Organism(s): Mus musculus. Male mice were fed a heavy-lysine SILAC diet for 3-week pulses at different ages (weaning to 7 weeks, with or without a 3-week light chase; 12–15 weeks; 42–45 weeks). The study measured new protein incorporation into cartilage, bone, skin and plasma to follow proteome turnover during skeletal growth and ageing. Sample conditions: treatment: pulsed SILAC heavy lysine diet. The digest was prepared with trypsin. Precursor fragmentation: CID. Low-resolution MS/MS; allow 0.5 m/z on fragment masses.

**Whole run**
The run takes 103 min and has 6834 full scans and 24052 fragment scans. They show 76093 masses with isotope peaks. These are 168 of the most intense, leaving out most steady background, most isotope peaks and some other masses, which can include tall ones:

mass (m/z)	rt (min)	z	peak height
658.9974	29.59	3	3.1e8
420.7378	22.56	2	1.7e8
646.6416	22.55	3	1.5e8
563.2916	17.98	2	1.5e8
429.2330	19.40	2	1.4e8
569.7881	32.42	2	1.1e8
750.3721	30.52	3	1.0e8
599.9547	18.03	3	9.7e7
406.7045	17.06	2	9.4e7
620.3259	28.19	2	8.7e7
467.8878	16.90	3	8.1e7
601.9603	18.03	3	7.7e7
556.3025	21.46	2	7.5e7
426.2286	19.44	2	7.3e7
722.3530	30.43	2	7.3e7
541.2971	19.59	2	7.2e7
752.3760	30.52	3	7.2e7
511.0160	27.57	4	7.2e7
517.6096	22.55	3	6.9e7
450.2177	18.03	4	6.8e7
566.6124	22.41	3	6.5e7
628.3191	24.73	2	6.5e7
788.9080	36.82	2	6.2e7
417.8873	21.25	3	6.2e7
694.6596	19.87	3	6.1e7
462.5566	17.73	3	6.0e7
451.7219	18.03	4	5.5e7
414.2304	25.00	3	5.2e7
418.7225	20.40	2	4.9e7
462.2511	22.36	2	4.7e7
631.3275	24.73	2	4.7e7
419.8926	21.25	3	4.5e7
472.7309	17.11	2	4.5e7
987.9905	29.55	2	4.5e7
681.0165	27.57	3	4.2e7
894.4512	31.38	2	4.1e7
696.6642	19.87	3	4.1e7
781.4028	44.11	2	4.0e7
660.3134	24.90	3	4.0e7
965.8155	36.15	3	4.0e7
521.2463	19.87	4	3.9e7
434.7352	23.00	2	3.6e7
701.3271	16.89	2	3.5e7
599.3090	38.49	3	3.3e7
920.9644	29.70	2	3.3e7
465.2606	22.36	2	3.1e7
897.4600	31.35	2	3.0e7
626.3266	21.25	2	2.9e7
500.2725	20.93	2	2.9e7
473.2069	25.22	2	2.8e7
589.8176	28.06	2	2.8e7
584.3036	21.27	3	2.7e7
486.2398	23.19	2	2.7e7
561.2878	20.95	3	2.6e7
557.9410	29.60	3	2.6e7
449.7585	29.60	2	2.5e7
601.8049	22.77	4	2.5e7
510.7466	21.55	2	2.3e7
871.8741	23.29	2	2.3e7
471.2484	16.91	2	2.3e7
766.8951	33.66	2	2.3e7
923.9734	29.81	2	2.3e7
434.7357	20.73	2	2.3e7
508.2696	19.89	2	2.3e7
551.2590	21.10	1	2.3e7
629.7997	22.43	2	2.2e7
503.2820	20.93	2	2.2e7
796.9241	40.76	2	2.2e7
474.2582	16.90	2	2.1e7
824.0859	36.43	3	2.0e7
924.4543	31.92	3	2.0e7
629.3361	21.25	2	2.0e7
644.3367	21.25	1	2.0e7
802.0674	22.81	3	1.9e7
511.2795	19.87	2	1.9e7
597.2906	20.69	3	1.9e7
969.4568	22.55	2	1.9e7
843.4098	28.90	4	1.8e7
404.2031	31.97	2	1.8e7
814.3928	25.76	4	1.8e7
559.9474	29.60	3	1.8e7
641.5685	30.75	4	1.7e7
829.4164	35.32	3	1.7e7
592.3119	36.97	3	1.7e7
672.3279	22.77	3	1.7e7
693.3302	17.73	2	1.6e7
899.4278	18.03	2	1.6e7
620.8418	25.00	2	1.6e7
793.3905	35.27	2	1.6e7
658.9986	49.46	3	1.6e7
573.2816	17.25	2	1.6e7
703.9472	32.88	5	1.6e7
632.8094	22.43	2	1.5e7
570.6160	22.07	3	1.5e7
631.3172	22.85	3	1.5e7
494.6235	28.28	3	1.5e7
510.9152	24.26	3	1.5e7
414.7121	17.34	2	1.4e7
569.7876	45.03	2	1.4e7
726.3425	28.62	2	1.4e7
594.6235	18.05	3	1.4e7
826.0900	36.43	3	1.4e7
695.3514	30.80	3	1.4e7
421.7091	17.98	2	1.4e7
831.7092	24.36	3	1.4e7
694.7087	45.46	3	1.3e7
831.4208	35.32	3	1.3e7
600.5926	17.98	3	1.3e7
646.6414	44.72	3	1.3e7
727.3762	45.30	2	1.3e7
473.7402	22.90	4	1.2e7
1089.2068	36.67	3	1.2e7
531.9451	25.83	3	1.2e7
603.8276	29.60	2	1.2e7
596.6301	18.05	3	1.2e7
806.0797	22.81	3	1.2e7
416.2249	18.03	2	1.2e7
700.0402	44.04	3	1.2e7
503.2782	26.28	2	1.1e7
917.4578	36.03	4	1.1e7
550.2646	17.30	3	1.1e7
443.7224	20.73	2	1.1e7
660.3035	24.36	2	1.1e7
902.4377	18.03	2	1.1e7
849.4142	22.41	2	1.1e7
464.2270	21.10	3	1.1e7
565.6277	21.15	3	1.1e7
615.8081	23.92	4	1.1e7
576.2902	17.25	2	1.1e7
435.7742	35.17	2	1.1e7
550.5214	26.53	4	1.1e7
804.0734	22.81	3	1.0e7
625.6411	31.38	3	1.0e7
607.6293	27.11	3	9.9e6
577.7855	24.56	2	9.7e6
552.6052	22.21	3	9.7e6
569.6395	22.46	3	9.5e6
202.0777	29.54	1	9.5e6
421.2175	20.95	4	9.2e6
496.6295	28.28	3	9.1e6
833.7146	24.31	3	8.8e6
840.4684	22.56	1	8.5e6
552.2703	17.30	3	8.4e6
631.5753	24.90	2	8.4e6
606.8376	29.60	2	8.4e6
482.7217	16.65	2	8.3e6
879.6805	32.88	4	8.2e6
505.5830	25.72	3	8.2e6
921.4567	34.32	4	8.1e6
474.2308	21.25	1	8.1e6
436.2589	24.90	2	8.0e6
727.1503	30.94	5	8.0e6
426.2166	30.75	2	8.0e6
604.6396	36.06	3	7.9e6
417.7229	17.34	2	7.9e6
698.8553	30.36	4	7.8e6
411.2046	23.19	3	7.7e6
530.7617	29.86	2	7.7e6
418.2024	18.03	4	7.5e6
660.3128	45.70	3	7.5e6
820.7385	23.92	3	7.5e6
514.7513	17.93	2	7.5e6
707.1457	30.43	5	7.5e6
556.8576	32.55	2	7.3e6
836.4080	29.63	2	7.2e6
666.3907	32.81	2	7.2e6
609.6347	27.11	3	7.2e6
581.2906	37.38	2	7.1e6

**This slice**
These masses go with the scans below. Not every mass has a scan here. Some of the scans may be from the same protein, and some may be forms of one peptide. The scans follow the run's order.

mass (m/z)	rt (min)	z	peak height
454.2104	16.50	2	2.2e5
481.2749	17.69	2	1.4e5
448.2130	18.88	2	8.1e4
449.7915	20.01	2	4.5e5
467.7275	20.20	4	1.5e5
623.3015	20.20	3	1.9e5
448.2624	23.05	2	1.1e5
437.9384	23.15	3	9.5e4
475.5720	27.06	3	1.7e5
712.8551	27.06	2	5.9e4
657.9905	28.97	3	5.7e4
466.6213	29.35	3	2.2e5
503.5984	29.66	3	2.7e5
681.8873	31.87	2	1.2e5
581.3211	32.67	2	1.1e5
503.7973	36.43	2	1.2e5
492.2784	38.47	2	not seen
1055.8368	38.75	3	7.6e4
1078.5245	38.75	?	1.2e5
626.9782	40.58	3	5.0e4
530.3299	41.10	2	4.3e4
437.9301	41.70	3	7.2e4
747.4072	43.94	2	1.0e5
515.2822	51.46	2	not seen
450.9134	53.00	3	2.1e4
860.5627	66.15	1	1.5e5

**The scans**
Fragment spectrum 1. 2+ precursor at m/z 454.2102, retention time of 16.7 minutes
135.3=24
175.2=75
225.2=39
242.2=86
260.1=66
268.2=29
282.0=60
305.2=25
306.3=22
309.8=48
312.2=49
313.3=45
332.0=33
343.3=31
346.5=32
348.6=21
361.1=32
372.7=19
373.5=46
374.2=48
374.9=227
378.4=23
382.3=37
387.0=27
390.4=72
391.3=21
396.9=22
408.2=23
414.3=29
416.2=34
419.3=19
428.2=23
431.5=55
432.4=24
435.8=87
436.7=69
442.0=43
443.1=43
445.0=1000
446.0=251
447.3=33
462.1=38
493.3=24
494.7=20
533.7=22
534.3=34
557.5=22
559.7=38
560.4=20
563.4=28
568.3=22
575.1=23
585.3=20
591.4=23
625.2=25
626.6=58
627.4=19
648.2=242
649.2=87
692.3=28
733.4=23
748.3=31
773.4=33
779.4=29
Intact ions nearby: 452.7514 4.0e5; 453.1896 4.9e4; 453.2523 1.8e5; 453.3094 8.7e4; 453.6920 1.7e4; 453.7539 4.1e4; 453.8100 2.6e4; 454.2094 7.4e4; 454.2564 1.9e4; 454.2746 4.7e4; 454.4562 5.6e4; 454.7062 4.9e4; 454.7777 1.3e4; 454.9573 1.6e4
Identified fragments: 779.4: y6, 242.2: y2-H2O or b2-H2O, 648.2: y5 or b5, 445.0: precursor-H2O^2
Peptide call: QMNC[Carbamidomethyl]NLK (fairly confident, 90%)
Protein: Protein phosphatase Slingshot homolog 1 (Ssh1, Q76I79)

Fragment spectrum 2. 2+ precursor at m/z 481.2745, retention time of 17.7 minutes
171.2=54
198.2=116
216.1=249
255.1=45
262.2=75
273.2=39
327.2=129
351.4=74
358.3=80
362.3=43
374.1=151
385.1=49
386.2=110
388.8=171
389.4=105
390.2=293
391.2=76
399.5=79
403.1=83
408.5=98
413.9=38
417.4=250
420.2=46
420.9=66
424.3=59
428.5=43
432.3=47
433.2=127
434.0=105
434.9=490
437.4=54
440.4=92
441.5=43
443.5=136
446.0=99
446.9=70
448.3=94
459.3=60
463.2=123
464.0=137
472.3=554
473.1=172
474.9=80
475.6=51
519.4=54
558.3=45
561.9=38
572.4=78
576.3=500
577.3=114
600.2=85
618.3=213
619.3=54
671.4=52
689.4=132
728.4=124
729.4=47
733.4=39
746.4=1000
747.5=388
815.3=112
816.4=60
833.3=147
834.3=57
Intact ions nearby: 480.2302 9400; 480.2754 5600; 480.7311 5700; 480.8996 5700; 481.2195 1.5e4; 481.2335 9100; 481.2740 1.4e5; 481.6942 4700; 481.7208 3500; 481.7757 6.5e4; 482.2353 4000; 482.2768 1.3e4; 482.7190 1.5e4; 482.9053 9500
Identified fragments: 390.2: y3 +SRK, 519.4: y4 +E, 576.3: y5 +G, 689.4: y6 +L, 746.4: y7 +G, 216.1: b2 +SK, 273.2: b3 +G, 386.2: b4 +L, 572.4: b6 +GE, 815.3: b8 +SR, 558.3: y5-H2O, 671.4: y6-H2O, 728.4: y7-H2O, 255.1: b3-H2O, 472.3: precursor-H2O^2, 391.2: y3 iso1, 577.3: y5 iso1, 747.5: y7 iso1, 816.4: b8 iso1
Peptide call: SKGLGESRK (confident, 99%)
Protein: Myelin protein P0 (Mpz, A0A5F8MPM4)

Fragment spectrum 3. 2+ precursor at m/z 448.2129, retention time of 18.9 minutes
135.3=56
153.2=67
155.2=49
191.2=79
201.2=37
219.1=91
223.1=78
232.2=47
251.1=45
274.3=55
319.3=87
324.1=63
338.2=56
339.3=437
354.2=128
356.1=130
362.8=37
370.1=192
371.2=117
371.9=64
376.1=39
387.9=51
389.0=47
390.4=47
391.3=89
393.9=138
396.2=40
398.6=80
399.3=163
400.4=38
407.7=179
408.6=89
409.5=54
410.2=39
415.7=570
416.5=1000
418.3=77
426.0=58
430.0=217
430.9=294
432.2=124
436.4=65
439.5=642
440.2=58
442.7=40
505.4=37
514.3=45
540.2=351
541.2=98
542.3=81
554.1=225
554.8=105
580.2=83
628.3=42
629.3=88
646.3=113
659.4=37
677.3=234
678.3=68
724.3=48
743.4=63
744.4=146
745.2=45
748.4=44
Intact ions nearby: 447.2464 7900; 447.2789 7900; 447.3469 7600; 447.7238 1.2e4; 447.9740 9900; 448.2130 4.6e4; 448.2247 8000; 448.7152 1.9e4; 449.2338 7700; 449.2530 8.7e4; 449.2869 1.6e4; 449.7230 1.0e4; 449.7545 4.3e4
Identified fragments: 153.2: y1 +K[Label:13C(6)], 354.2: y3 +SN, 540.2: y4 +W, 677.3: y5 +H, 339.3: y5^2, 748.4: y6 +A, 219.1: b2 +M[Oxidation]A, 356.1: b3 +H, 542.3: b4 +W, 629.3: b5 +S, 743.4: b6 +N, 659.4: y5-H2O, 338.2: b3-H2O, 191.2: a2, 439.5: precursor-H2O^2, 541.2: y4 iso1, 678.3: y5 iso1
Peptide call: M[Oxidation]AHWSNK[Label:13C(6)] (confident, 99%)
Protein: Glutathione S-transferase Mu 1 (Gstm1, P10649)

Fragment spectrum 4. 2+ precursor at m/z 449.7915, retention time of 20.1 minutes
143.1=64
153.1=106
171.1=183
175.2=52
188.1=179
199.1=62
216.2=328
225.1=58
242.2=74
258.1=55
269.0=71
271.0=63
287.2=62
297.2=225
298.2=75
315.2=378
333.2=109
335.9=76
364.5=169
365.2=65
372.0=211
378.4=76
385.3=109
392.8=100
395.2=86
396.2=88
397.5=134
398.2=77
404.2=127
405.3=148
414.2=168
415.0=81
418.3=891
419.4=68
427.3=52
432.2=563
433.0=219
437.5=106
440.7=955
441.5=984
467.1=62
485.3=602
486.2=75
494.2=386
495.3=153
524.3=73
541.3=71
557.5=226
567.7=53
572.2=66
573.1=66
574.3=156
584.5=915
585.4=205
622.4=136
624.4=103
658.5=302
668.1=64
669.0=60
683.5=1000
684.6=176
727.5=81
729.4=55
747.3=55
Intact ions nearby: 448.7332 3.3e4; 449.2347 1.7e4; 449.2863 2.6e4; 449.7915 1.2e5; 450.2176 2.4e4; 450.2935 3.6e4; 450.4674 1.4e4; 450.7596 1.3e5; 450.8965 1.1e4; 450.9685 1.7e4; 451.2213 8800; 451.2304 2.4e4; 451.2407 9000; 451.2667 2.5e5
Identified fragments: 153.1: y1 +K[Label:13C(6)], 485.3: y4 +PTK[Label:13C(6)], 584.5: y5 +V, 683.5: y6 +V, 392.8: y7^2 +T, 216.2: b2 +NT, 315.2: b3 +V, 414.2: b4 +V, 199.1: b2-NH3, 297.2: b3-H2O, 396.2: b4-H2O, 729.4: b7-NH3, 188.1: a2, 440.7: precursor-H2O^2, 486.2: y4 iso1, 585.4: y5 iso1, 684.6: y6 iso1
Peptide call: NTVVPTK[Label:13C(6)]K[Label:13C(6)] (confident, 99%)
Protein: Endoplasmic reticulum chaperone BiP (Hspa5, P20029)

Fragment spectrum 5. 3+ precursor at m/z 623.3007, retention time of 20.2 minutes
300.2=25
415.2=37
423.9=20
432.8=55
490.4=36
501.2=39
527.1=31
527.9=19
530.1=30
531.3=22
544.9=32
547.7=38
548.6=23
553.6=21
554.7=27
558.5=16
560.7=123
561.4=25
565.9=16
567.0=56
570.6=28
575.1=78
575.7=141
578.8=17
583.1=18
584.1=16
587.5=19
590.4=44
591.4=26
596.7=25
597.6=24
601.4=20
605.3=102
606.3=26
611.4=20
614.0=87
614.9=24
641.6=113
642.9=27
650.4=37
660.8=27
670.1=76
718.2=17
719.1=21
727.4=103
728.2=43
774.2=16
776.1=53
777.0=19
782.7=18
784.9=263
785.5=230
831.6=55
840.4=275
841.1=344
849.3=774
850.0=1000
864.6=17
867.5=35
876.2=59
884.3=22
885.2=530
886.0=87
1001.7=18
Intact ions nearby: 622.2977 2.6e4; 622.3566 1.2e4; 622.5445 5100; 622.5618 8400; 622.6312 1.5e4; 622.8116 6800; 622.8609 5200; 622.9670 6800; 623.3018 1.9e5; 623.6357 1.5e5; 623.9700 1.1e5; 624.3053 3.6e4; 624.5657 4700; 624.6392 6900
Identified fragments: 650.4: y5, 490.4: y8^2 +DVD, 605.3: y10^2 +DD, 670.1: y11^2 +E, 784.9: y13^2 +DD, 849.3: y14^2 +E, 885.2: y15^2 +A, 300.2: b3 +VAE, 840.4: y14-H2O^2, 560.7: y14-H2O^3, 727.4: b13^2 or y12^2
Peptide call: VAEDDEDDDVDTK[Label:13C(6)]K[Label:13C(6)]QK[Label:13C(6)] (confident, 99%)
Protein: Prothymosin alpha (Ptma, P26350)

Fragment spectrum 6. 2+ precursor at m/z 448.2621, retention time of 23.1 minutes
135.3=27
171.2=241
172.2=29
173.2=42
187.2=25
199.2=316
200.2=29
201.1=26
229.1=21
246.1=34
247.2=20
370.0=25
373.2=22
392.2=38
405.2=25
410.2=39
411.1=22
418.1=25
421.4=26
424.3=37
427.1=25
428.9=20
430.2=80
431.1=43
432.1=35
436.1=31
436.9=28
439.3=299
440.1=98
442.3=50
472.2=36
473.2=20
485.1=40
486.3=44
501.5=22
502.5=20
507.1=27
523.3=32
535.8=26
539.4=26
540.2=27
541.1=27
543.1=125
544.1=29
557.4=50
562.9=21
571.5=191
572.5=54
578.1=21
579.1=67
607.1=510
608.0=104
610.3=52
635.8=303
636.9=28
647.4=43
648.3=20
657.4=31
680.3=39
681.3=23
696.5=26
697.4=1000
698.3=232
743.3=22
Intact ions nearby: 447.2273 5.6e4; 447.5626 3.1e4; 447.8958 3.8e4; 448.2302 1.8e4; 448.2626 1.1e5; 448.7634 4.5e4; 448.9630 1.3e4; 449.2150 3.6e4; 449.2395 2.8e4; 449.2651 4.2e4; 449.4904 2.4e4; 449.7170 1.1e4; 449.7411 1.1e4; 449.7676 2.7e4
Identified fragments: 410.2: y3 +EQK[Label:13C(6)], 523.3: y4 +I, 610.3: y5 +S, 697.4: y6 +S, 199.2: b2 +VV, 373.2: b4 +SS, 486.3: b5 +I, 743.3: b7 +EQ, 171.2: a2, 439.3: precursor-H2O^2, 698.3: y6 iso1
Peptide call: VVSSIEQK[Label:13C(6)] (fairly confident, 95%)
Protein: 14-3-3 protein zeta/delta (Ywhaz, P63101)

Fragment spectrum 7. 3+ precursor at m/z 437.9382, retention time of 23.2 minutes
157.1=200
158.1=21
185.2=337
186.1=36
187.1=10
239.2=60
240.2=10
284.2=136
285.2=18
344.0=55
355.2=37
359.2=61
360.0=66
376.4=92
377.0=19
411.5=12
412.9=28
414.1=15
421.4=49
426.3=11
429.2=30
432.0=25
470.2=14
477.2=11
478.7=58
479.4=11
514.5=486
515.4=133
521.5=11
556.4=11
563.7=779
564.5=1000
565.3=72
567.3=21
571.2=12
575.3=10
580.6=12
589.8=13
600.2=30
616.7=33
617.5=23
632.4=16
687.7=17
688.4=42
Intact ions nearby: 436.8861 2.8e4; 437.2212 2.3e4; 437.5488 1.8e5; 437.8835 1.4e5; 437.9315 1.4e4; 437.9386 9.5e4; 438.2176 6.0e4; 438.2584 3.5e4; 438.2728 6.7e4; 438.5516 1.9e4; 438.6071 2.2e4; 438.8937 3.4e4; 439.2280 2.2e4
Identified fragments: 567.3: y5, 284.2: y5^2, 564.5: y9^2, 600.2: y10^2 +A, 185.2: b2 +LA, 157.1: a2
Peptide call: LAK[Label:13C(6)]K[Label:13C(6)]YEATLEK[Label:13C(6)] (fairly confident, 85%)
Protein: Albumin (Alb, P07724)

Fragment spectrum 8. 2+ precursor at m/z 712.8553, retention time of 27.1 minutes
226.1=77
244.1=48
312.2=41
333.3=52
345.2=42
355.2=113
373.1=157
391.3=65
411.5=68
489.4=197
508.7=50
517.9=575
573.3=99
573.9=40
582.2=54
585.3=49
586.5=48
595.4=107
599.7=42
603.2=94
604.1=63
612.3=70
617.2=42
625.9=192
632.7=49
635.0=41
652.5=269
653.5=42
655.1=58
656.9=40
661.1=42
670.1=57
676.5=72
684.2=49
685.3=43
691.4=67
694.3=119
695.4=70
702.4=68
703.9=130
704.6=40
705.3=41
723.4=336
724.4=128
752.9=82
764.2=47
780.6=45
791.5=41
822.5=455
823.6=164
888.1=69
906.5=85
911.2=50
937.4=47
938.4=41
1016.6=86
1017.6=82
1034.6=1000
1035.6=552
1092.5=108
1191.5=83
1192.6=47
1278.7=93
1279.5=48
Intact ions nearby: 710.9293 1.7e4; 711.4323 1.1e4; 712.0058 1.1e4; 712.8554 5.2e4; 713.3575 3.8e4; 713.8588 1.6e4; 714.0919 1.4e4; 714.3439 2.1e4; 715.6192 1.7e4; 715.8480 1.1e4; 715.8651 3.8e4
Identified fragments: 333.3: y3 +VSK, 489.4: y4 +R, 652.5: y5 +Y, 723.4: y6 +A, 822.5: y7 +V, 1034.6: y9 +PD, 517.9: y9^2, 625.9: y11^2 +SE, 391.3: b4, 603.2: b6 +PD, 702.4: b7 +V, 1092.5: b10 +AYR, 1191.5: b11 +V, 1278.7: b12 +S, 705.3: y6-H2O, 1016.6: y9-H2O, 244.1: b3-H2O, 373.1: b4-H2O, 585.3: b6-H2O, 684.2: b7-H2O, 703.9: precursor-H2O^2, 653.5: y5 iso1, 724.4: y6 iso1, 823.6: y7 iso1, 1035.6: y9 iso1, 1192.6: b11 iso1, 1279.5: b12 iso1
Peptide call: SSSEPDVAYRVSK (confident, 99%)
Protein: Collagen alpha-1(V) chain (Col5a1, O88207)

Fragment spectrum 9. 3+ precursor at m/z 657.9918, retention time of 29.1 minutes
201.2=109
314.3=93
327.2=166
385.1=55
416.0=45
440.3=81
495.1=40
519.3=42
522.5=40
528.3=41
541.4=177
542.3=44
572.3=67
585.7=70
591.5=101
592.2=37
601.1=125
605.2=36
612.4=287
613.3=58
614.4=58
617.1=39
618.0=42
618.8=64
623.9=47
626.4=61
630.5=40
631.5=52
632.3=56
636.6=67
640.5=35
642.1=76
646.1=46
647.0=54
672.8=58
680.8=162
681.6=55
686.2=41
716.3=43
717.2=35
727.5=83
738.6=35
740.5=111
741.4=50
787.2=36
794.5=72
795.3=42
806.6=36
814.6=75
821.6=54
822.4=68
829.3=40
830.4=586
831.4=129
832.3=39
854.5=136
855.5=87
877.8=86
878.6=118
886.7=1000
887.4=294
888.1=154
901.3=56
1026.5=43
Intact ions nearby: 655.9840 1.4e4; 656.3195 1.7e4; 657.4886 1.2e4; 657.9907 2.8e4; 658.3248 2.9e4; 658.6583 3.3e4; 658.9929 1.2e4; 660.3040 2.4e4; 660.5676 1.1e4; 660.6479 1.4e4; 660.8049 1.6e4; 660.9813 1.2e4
Identified fragments: 327.2: y3 +SSK[Label:13C(6)], 440.3: y4 +I, 541.4: y5 +T, 612.4: y6 +A, 740.5: y7 +Q, 854.5: y8 +N, 572.3: y10^2 +C[Carbamidomethyl]E, 727.5: y12^2 +YM[Oxidation], 794.5: y13^2 +K[Label:13C(6)], 830.4: y14^2 +A, 886.7: y15^2 +L, 591.5: y15^3, 201.2: b2 +AE, 314.3: b3 +L, 519.3: b5 +AK[Label:13C(6)], 680.8: b11^2, 542.3: y5 iso1, 613.3: y6 iso1, 741.4: y7 iso1, 855.5: y8 iso1
Peptide call: AELAK[Label:13C(6)]YM[Oxidation]C[Carbamidomethyl]ENQATISSK[Label:13C(6)] (confident, 99%)
Protein: Albumin (Alb, P07724)

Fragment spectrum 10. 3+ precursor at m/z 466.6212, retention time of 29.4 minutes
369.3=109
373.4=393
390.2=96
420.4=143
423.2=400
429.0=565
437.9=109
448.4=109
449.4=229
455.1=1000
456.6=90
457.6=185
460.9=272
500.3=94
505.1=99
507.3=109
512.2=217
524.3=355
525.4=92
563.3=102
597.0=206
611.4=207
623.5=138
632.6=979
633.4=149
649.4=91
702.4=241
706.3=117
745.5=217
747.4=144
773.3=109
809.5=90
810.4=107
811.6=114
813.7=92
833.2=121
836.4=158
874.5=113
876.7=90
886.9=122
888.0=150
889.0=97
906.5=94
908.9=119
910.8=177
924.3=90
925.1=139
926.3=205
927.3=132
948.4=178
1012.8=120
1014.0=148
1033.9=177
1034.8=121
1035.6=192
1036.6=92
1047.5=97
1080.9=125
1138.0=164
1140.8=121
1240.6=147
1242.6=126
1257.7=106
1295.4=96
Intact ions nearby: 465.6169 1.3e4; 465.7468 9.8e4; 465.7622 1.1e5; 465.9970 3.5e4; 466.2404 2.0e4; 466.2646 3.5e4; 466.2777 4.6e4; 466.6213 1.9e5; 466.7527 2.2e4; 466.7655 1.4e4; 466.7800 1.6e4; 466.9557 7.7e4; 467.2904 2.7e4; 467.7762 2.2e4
Identified fragments: 500.3: y4, 702.4: y6 +SD, 773.3: y7 +A, 874.5: y8 +T, 437.9: y8^2, 505.1: y9^2 +K[Label:13C(6)], 597.0: y11^2 +AL, 632.6: y12^2 +A, 390.2: b4, 524.3: b5 +K[Label:13C(6)], 429.0: y8-H2O^2, 373.4: b4-NH3, 623.5: b12^2 or y12-H2O^2, 460.9: precursor-H2O^3, 525.4: b5 iso1
Peptide call: K[Label:13C(6)]AALK[Label:13C(6)]TASDFISK[Label:13C(6)] (confident, 99%)
Protein: Gelsolin (Gsn, P13020)

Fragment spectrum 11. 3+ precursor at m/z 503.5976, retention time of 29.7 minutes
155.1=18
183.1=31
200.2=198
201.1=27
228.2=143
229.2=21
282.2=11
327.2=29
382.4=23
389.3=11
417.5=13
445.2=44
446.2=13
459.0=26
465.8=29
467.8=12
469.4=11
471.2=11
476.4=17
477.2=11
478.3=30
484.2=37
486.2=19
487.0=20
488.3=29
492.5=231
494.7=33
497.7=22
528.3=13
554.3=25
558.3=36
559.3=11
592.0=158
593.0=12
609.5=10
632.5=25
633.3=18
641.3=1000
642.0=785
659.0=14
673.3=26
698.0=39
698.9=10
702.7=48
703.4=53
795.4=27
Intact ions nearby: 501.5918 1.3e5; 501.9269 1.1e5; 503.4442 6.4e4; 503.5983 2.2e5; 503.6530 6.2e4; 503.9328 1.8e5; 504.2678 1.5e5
Identified fragments: 445.2: y3 +YEK[Label:13C(6)], 558.3: y4 +L, 673.3: y5 +D, 592.0: y9^2, 641.3: y10^2 +V, 698.0: y11^2 +L, 228.2: b2 +NL, 327.2: b3 +V, 200.2: a2, 446.2: y3 iso1, 559.3: y4 iso1
Peptide call: NLVK[Label:13C(6)]TNC[Carbamidomethyl]DLYEK[Label:13C(6)] (confident, 99%)
Protein: Albumin (Alb, P07724)

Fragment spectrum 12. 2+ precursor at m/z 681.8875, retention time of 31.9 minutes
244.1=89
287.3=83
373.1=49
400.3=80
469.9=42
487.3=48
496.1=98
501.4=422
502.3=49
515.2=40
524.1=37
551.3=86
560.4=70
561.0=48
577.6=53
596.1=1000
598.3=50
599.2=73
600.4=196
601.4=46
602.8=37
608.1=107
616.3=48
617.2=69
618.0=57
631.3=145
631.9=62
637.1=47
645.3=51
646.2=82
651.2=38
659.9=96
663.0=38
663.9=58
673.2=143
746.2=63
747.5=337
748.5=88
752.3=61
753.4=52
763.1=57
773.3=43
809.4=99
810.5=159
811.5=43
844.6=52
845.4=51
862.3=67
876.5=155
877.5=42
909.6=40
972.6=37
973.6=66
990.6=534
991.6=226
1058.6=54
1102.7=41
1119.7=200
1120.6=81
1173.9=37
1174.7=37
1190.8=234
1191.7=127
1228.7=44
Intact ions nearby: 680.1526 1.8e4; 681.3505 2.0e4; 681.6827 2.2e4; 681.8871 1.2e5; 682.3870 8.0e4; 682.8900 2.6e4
Identified fragments: 287.3: y2 +K[Label:13C(6)]K[Label:13C(6)], 400.3: y3 +L, 501.4: y4 +T, 600.4: y5 +V, 747.5: y6 +F, 876.5: y7 +E, 990.6: y8 +N, 496.1: y8^2, 1119.7: y9 +E, 560.4: y9^2, 1190.8: y10 +A, 596.1: y10^2, 631.3: y11^2 +A, 244.1: b3 +TAA, 373.1: b4 +E, 487.3: b5 +N, 616.3: b6 +E, 862.3: b8 +FV, 972.6: y8-H2O, 973.6: y8-NH3, 1102.7: y9-NH3, 551.3: y9-H2O^2, 598.3: b6-H2O, 599.2: b6-NH3, 746.2: b7-NH3, 1058.6: b10-H2O, 673.2: precursor-H2O^2, 502.3: y4 iso1, 601.4: y5 iso1, 748.5: y6 iso1, 877.5: y7 iso1, 991.6: y8 iso1, 1120.6: y9 iso1, 1191.7: y10 iso1
Peptide call: TAAENEFVTLK[Label:13C(6)]K[Label:13C(6)] (fairly confident, 95%)
Protein: Keratin, type II cytoskeletal 6A (Krt6a, P50446) (or a close relative)

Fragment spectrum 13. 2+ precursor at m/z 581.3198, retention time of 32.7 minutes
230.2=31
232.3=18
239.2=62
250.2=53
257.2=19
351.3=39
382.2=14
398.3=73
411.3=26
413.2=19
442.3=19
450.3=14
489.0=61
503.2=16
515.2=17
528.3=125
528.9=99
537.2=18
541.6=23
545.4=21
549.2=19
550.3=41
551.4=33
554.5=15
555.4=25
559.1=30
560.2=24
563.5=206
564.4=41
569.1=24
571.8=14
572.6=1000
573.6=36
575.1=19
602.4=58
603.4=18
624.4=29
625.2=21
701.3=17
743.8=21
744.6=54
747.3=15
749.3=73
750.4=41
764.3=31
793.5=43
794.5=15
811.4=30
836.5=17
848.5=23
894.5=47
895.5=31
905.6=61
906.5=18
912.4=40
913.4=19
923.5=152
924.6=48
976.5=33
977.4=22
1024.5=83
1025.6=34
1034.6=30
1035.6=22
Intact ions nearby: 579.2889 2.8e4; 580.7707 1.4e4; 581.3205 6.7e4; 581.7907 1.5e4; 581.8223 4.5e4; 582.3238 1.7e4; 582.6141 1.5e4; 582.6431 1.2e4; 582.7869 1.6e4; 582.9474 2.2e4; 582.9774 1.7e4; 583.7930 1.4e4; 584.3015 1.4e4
Identified fragments: 250.2: y2 +PK[Label:13C(6)], 351.3: y3 +T, 450.3: y4 +V, 563.5: y5 +L, 923.5: y8 +SSW, 1024.5: y9 +T, 239.2: b2 +HT, 811.4: b7, 912.4: b8 +T, 545.4: y5-H2O, 905.6: y8-H2O, 894.5: b8-H2O, 572.6: precursor-H2O^2, 564.4: y5 iso1, 895.5: b8-H2O iso1, 913.4: b8 iso1, 924.6: y8 iso1, 1025.6: y9 iso1
Peptide call: HTSSWLVTPK[Label:13C(6)] (confident, 99%)
Protein: Murinoglobulin-1 (Mug1, P28665) (or a close relative)

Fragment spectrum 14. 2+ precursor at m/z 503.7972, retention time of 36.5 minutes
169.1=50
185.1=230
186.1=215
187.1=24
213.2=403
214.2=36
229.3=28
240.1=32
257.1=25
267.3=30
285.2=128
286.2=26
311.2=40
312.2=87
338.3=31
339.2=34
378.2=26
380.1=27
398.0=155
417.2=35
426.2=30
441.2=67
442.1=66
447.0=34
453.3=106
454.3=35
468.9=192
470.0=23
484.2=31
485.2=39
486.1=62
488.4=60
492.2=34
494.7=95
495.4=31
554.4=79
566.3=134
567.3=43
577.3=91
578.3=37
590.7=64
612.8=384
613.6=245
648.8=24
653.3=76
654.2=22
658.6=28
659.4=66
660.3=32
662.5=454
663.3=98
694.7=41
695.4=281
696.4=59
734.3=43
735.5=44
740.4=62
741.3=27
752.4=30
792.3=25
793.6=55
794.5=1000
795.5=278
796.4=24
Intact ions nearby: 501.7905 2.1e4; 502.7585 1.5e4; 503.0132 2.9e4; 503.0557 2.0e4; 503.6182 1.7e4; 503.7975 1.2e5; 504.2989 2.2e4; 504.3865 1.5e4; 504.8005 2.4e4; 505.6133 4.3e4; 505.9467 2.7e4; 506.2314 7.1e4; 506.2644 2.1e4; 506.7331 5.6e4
Identified fragments: 338.3: y3 +NAK[Label:13C(6)], 453.3: y4 +D, 566.3: y5 +I, 695.4: y6 +E, 794.5: y7 +V, 398.0: y7^2, 213.2: b2 +LV, 312.2: b3 +V, 441.2: b4 +E, 554.4: b5 +I, 185.1: a2, 494.7: precursor-H2O^2, 454.3: y4 iso1, 567.3: y5 iso1, 696.4: y6 iso1, 795.5: y7 iso1
Peptide call: LVVEIDNAK[Label:13C(6)] (confident, 99%)

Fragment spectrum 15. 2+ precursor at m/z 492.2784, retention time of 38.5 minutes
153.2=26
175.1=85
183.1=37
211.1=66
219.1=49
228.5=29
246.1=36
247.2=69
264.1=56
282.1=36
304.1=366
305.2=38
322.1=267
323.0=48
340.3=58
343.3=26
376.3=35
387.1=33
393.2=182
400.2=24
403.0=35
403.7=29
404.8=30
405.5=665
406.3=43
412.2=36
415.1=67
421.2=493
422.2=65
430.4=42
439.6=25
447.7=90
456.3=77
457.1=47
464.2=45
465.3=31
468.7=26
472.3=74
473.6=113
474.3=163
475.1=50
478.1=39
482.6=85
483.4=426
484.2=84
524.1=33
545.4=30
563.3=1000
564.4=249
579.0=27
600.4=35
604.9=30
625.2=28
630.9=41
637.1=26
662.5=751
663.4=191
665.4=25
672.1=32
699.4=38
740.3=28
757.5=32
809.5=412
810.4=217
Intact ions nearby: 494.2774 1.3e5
Identified fragments: 153.2: y1 +K[Label:13C(6)], 282.1: y2 +E, 563.3: y5 +APL, 662.5: y6 +V, 809.5: y7 +F, 405.5: y7^2, 175.1: b2 +SS, 322.1: b3 +F, 421.2: b4 +V, 545.4: y5-H2O, 304.1: b3-H2O, 393.2: a4, 464.2: a5, 474.3: y4-H2O or b5-H2O, 483.4: precursor-H2O^2, 422.2: b4 iso1, 564.4: y5 iso1, 663.4: y6 iso1, 810.4: y7 iso1
Peptide call: SSFVAPLEK[Label:13C(6)] (confident, 99%)
Protein: Pigment epithelium-derived factor (Serpinf1, P97298)

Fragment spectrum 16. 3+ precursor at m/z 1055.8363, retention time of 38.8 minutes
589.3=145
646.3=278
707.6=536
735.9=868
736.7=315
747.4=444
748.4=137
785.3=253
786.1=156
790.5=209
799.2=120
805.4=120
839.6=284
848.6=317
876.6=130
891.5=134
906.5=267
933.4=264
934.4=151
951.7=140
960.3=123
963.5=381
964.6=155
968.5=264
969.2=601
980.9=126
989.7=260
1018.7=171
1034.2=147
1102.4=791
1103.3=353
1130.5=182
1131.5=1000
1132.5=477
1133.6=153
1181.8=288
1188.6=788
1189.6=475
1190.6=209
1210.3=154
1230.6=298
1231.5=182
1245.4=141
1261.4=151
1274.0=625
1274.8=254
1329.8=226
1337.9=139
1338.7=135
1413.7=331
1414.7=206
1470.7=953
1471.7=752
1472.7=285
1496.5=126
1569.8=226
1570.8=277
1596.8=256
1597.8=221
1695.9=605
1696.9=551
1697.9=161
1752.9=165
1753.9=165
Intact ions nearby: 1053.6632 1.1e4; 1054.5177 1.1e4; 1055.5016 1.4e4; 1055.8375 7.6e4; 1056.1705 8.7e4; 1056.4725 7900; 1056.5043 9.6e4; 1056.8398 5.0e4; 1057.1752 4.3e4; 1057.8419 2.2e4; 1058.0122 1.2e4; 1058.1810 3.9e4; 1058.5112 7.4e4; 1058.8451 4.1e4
Identified fragments: 589.3: y5, 646.3: y6 +G, 747.4: y7 +T, 933.4: y9 +GE, 1131.5: y11 +PT, 1188.6: y12 +G, 1413.7: y14 +PQ, 707.6: y14^2, 1470.7: y15 +G, 735.9: y15^2, 1569.8: y16 +V, 785.3: y16^2, 968.5: y20^2, 1102.4: y23^2 +PP[Oxidation]G, 1130.5: y24^2 +G, 1245.4: y26^2 +KT, 1274.0: y27^2 +G, 805.4: b8, 906.5: b9 +T, 963.5: b10 +G, 1230.6: b13 +PP[Oxidation]G, 1596.8: b17, 799.2: b17^2, 1695.9: b18 +V, 848.6: b18^2, 1752.9: b19 +G, 989.7: b21^2 +PQ, 1210.3: b26^2, 1496.5: b32^2, 839.6: b18-H2O^2, 960.3: y30^3 or y20-NH3^2, 1337.9: y28^2 or b29^2, 748.4: y7 iso1, 934.4: y9 iso1, 964.6: b10 iso1, 1132.5: y11 iso1, 1189.6: y12 iso1, 1231.5: b13 iso1, 1414.7: y14 iso1, 1471.7: y15 iso1, 1597.8: b17 iso1, 1696.9: b18 iso1, 1753.9: b19 iso1
Peptide call: GETGFQGKTGPP[Oxidation]GPP[Oxidation]GVVGPQGPTGETGPMGER (leaning, 65%)
Protein: Collagen alpha-1(V) chain (Col5a1, O88207), if the peptide is right

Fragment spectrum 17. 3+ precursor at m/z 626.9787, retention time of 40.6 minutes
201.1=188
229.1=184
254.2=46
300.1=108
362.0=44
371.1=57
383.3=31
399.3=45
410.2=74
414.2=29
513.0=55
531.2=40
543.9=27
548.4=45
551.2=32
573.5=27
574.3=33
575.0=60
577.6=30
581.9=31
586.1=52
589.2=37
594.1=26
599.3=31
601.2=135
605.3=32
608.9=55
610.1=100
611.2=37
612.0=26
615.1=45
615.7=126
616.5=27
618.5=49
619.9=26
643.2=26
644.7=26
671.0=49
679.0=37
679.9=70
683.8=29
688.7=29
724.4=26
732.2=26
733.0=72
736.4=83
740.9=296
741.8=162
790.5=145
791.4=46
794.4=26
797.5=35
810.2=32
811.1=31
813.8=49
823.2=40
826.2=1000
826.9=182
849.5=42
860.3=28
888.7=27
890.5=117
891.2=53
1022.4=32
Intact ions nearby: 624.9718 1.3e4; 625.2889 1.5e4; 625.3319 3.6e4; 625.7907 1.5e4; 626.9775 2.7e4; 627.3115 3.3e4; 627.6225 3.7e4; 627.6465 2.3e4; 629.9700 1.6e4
Identified fragments: 254.2: y2 +TK[Label:13C(6)], 383.3: y3 +E, 599.3: y5 +DT, 736.4: y6 +H, 849.5: y7 +I, 610.1: y11^2, 683.8: y12^2 +M[Oxidation], 740.9: y13^2 +N, 790.5: y14^2 +V, 826.2: y15^2 +A, 890.5: y16^2 +E, 229.1: b2 +VE, 300.1: b3 +A, 399.3: b4 +V, 860.3: b8, 201.1: a2
Peptide call: VEAVNM[Oxidation]AEGIIHDTETK[Label:13C(6)] (confident, 99%)
Protein: Stress-70 protein, mitochondrial (Hspa9, P38647)

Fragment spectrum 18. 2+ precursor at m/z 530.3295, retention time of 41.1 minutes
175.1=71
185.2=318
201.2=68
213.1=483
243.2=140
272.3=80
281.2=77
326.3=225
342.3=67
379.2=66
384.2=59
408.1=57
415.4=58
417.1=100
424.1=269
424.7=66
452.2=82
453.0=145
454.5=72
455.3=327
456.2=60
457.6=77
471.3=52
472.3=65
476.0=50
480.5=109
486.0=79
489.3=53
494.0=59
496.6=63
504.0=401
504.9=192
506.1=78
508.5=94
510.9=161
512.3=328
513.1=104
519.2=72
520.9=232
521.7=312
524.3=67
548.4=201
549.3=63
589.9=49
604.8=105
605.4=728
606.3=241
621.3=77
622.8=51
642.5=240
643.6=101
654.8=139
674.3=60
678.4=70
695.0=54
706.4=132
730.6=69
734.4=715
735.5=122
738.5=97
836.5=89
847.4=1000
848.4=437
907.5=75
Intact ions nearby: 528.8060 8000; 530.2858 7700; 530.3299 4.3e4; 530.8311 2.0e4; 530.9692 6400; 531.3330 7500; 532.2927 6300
Identified fragments: 548.4: y6, 605.4: y7 +G, 734.4: y8 +E, 847.4: y9 +L, 213.1: b2 +VL, 326.3: b3 +L, 455.3: b4 +E, 512.3: b5 +G, 836.5: b9, 907.5: b10 +A, 185.2: a2, 521.7: precursor-H2O^2, 456.2: b4 iso1, 513.1: b5 iso1, 549.3: y6 iso1, 606.3: y7 iso1, 735.5: y8 iso1, 848.4: y9 iso1
Peptide call: VLLEGPGGLAK[Label:13C(6)] (confident, 99%)
Protein: Aspartate-beta-hydroxylase (Asph, A2AL78)

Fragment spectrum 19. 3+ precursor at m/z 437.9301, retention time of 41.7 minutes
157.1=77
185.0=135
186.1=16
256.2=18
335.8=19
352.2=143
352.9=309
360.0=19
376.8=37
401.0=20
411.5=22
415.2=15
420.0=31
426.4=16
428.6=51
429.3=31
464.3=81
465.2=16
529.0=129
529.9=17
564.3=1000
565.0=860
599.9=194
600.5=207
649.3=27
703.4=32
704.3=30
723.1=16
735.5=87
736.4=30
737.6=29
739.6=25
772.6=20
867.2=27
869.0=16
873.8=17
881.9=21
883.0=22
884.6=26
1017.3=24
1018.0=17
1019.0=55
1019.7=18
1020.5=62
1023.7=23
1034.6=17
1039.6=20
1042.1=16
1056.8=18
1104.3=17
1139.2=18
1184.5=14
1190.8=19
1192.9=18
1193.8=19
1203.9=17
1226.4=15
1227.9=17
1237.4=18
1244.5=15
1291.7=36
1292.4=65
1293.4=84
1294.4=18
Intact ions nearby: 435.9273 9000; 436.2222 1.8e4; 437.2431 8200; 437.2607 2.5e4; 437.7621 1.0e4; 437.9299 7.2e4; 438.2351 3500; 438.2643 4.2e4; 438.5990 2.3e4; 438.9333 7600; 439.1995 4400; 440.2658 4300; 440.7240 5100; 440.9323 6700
Identified fragments: 464.3: y7^2, 529.0: y8^2 +E, 352.9: y8^3, 564.3: y9^2 +A, 376.8: y9^3, 599.9: y10^2 +A, 185.0: b2 +LA
Peptide call: LAAEQELIRLR (confident, 99%)
Protein: Plectin (Plec, Q9QXS1)

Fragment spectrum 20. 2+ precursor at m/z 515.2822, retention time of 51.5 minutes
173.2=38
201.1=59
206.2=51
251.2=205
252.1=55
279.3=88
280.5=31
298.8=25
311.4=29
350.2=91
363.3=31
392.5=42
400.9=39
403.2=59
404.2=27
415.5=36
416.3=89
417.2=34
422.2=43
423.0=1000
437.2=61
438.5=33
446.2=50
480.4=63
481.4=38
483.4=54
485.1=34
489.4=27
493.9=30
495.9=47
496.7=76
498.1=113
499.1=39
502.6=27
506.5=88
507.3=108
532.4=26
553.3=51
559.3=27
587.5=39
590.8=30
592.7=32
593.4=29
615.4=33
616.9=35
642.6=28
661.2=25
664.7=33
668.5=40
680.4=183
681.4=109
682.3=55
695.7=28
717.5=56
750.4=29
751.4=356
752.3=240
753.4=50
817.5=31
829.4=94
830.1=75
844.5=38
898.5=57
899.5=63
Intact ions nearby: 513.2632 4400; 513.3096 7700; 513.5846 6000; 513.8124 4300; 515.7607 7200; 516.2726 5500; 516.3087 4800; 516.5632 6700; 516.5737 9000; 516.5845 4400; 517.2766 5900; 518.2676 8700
Identified fragments: 553.3: y5, 829.4: y7 +FE, 201.1: b2 +LS, 350.2: y3-NH3, 898.5: y8-H2O, 899.5: y8-NH3, 173.2: a2, 506.5: precursor-H2O^2
Peptide call: LSFEGELTK[Label:13C(6)] (tentative, 45%)
Protein: Pigment epithelium-derived factor (Serpinf1, P97298), if the peptide is right

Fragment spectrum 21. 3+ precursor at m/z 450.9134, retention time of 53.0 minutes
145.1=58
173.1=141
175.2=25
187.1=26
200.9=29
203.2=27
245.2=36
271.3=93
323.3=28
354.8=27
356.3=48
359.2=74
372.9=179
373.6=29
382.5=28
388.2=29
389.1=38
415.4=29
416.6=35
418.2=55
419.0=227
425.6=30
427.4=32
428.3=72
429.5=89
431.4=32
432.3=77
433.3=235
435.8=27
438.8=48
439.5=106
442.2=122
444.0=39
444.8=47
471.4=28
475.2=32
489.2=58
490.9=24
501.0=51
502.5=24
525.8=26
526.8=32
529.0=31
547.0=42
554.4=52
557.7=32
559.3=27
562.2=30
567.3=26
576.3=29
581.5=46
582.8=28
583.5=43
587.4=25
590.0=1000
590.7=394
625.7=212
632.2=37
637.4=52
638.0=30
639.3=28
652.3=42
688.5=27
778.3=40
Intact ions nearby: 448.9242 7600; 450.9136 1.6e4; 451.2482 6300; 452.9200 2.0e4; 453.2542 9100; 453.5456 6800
Relative to scan 12, this peptide measures about 12.04 Da lighter. Moved by the same mass, divided by the ion's charge: that scan's y3 to 388.2, y4 to 489.2, y10^2 to 590.0, y11^2 to 625.7.
Identified fragments: 388.2: y3 +LKK, 489.2: y4 +T, 433.3: y7^2 +EFV, 590.0: y10^2 +AEN, 625.7: y11^2 +A, 173.1: b2 +TA, 372.9: b4 or b7-H2O^2
Peptide call: TAAENEFVTLKK (confident, 99%)
Protein: Keratin, type II cytoskeletal 6A (Krt6a, P50446) (or a close relative)

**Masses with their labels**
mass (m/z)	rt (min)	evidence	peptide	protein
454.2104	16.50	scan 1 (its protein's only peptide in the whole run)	QMNC[Carbamidomethyl]NLK	Ssh1 (rests on one peptide)
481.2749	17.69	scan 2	SKGLGESRK	Mpz
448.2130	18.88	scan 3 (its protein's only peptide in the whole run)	M[Oxidation]AHWSNK[Label:13C(6)]	Gstm1 (rests on one peptide)
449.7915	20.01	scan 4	NTVVPTK[Label:13C(6)]K[Label:13C(6)]	Hspa5
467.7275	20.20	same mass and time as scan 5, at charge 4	VAEDDEDDDVDTK[Label:13C(6)]K[Label:13C(6)]QK[Label:13C(6)]	Ptma
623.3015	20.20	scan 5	VAEDDEDDDVDTK[Label:13C(6)]K[Label:13C(6)]QK[Label:13C(6)]	Ptma
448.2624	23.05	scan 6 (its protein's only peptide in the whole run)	VVSSIEQK[Label:13C(6)]	Ywhaz (rests on one peptide)
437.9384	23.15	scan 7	LAK[Label:13C(6)]K[Label:13C(6)]YEATLEK[Label:13C(6)]	Alb
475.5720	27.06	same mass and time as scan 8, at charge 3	SSSEPDVAYRVSK	Col5a1
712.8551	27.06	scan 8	SSSEPDVAYRVSK	Col5a1
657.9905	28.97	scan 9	AELAK[Label:13C(6)]YM[Oxidation]C[Carbamidomethyl]ENQATISSK[Label:13C(6)]	Alb
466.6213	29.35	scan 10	K[Label:13C(6)]AALK[Label:13C(6)]TASDFISK[Label:13C(6)]	Gsn
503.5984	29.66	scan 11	NLVK[Label:13C(6)]TNC[Carbamidomethyl]DLYEK[Label:13C(6)]	Alb
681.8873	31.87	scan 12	TAAENEFVTLK[Label:13C(6)]K[Label:13C(6)]	Krt6a (or a close relative)
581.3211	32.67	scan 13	HTSSWLVTPK[Label:13C(6)]	Mug1 (or a close relative)
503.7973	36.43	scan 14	LVVEIDNAK[Label:13C(6)]	-
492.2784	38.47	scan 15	SSFVAPLEK[Label:13C(6)]	Serpinf1
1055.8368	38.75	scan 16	GETGFQGKTGPP[Oxidation]GPP[Oxidation]GVVGPQGPTGETGPMGER (uncertain)	Col5a1, if the peptide is right
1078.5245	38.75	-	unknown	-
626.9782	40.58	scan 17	VEAVNM[Oxidation]AEGIIHDTETK[Label:13C(6)]	Hspa9
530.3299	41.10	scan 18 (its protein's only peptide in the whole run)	VLLEGPGGLAK[Label:13C(6)]	Asph (rests on one peptide)
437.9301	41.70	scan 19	LAAEQELIRLR	Plec
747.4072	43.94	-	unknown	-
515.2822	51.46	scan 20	LSFEGELTK[Label:13C(6)] (only a guess)	Serpinf1, if the peptide is right
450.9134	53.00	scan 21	TAAENEFVTLKK	Krt6a (or a close relative)
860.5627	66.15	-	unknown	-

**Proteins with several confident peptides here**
- Scans 7, 9 and 11: 3 peptides of Albumin (Alb, P07724). These scans cover residues 282-298, 373-383 and 410-421 of its 608 residues.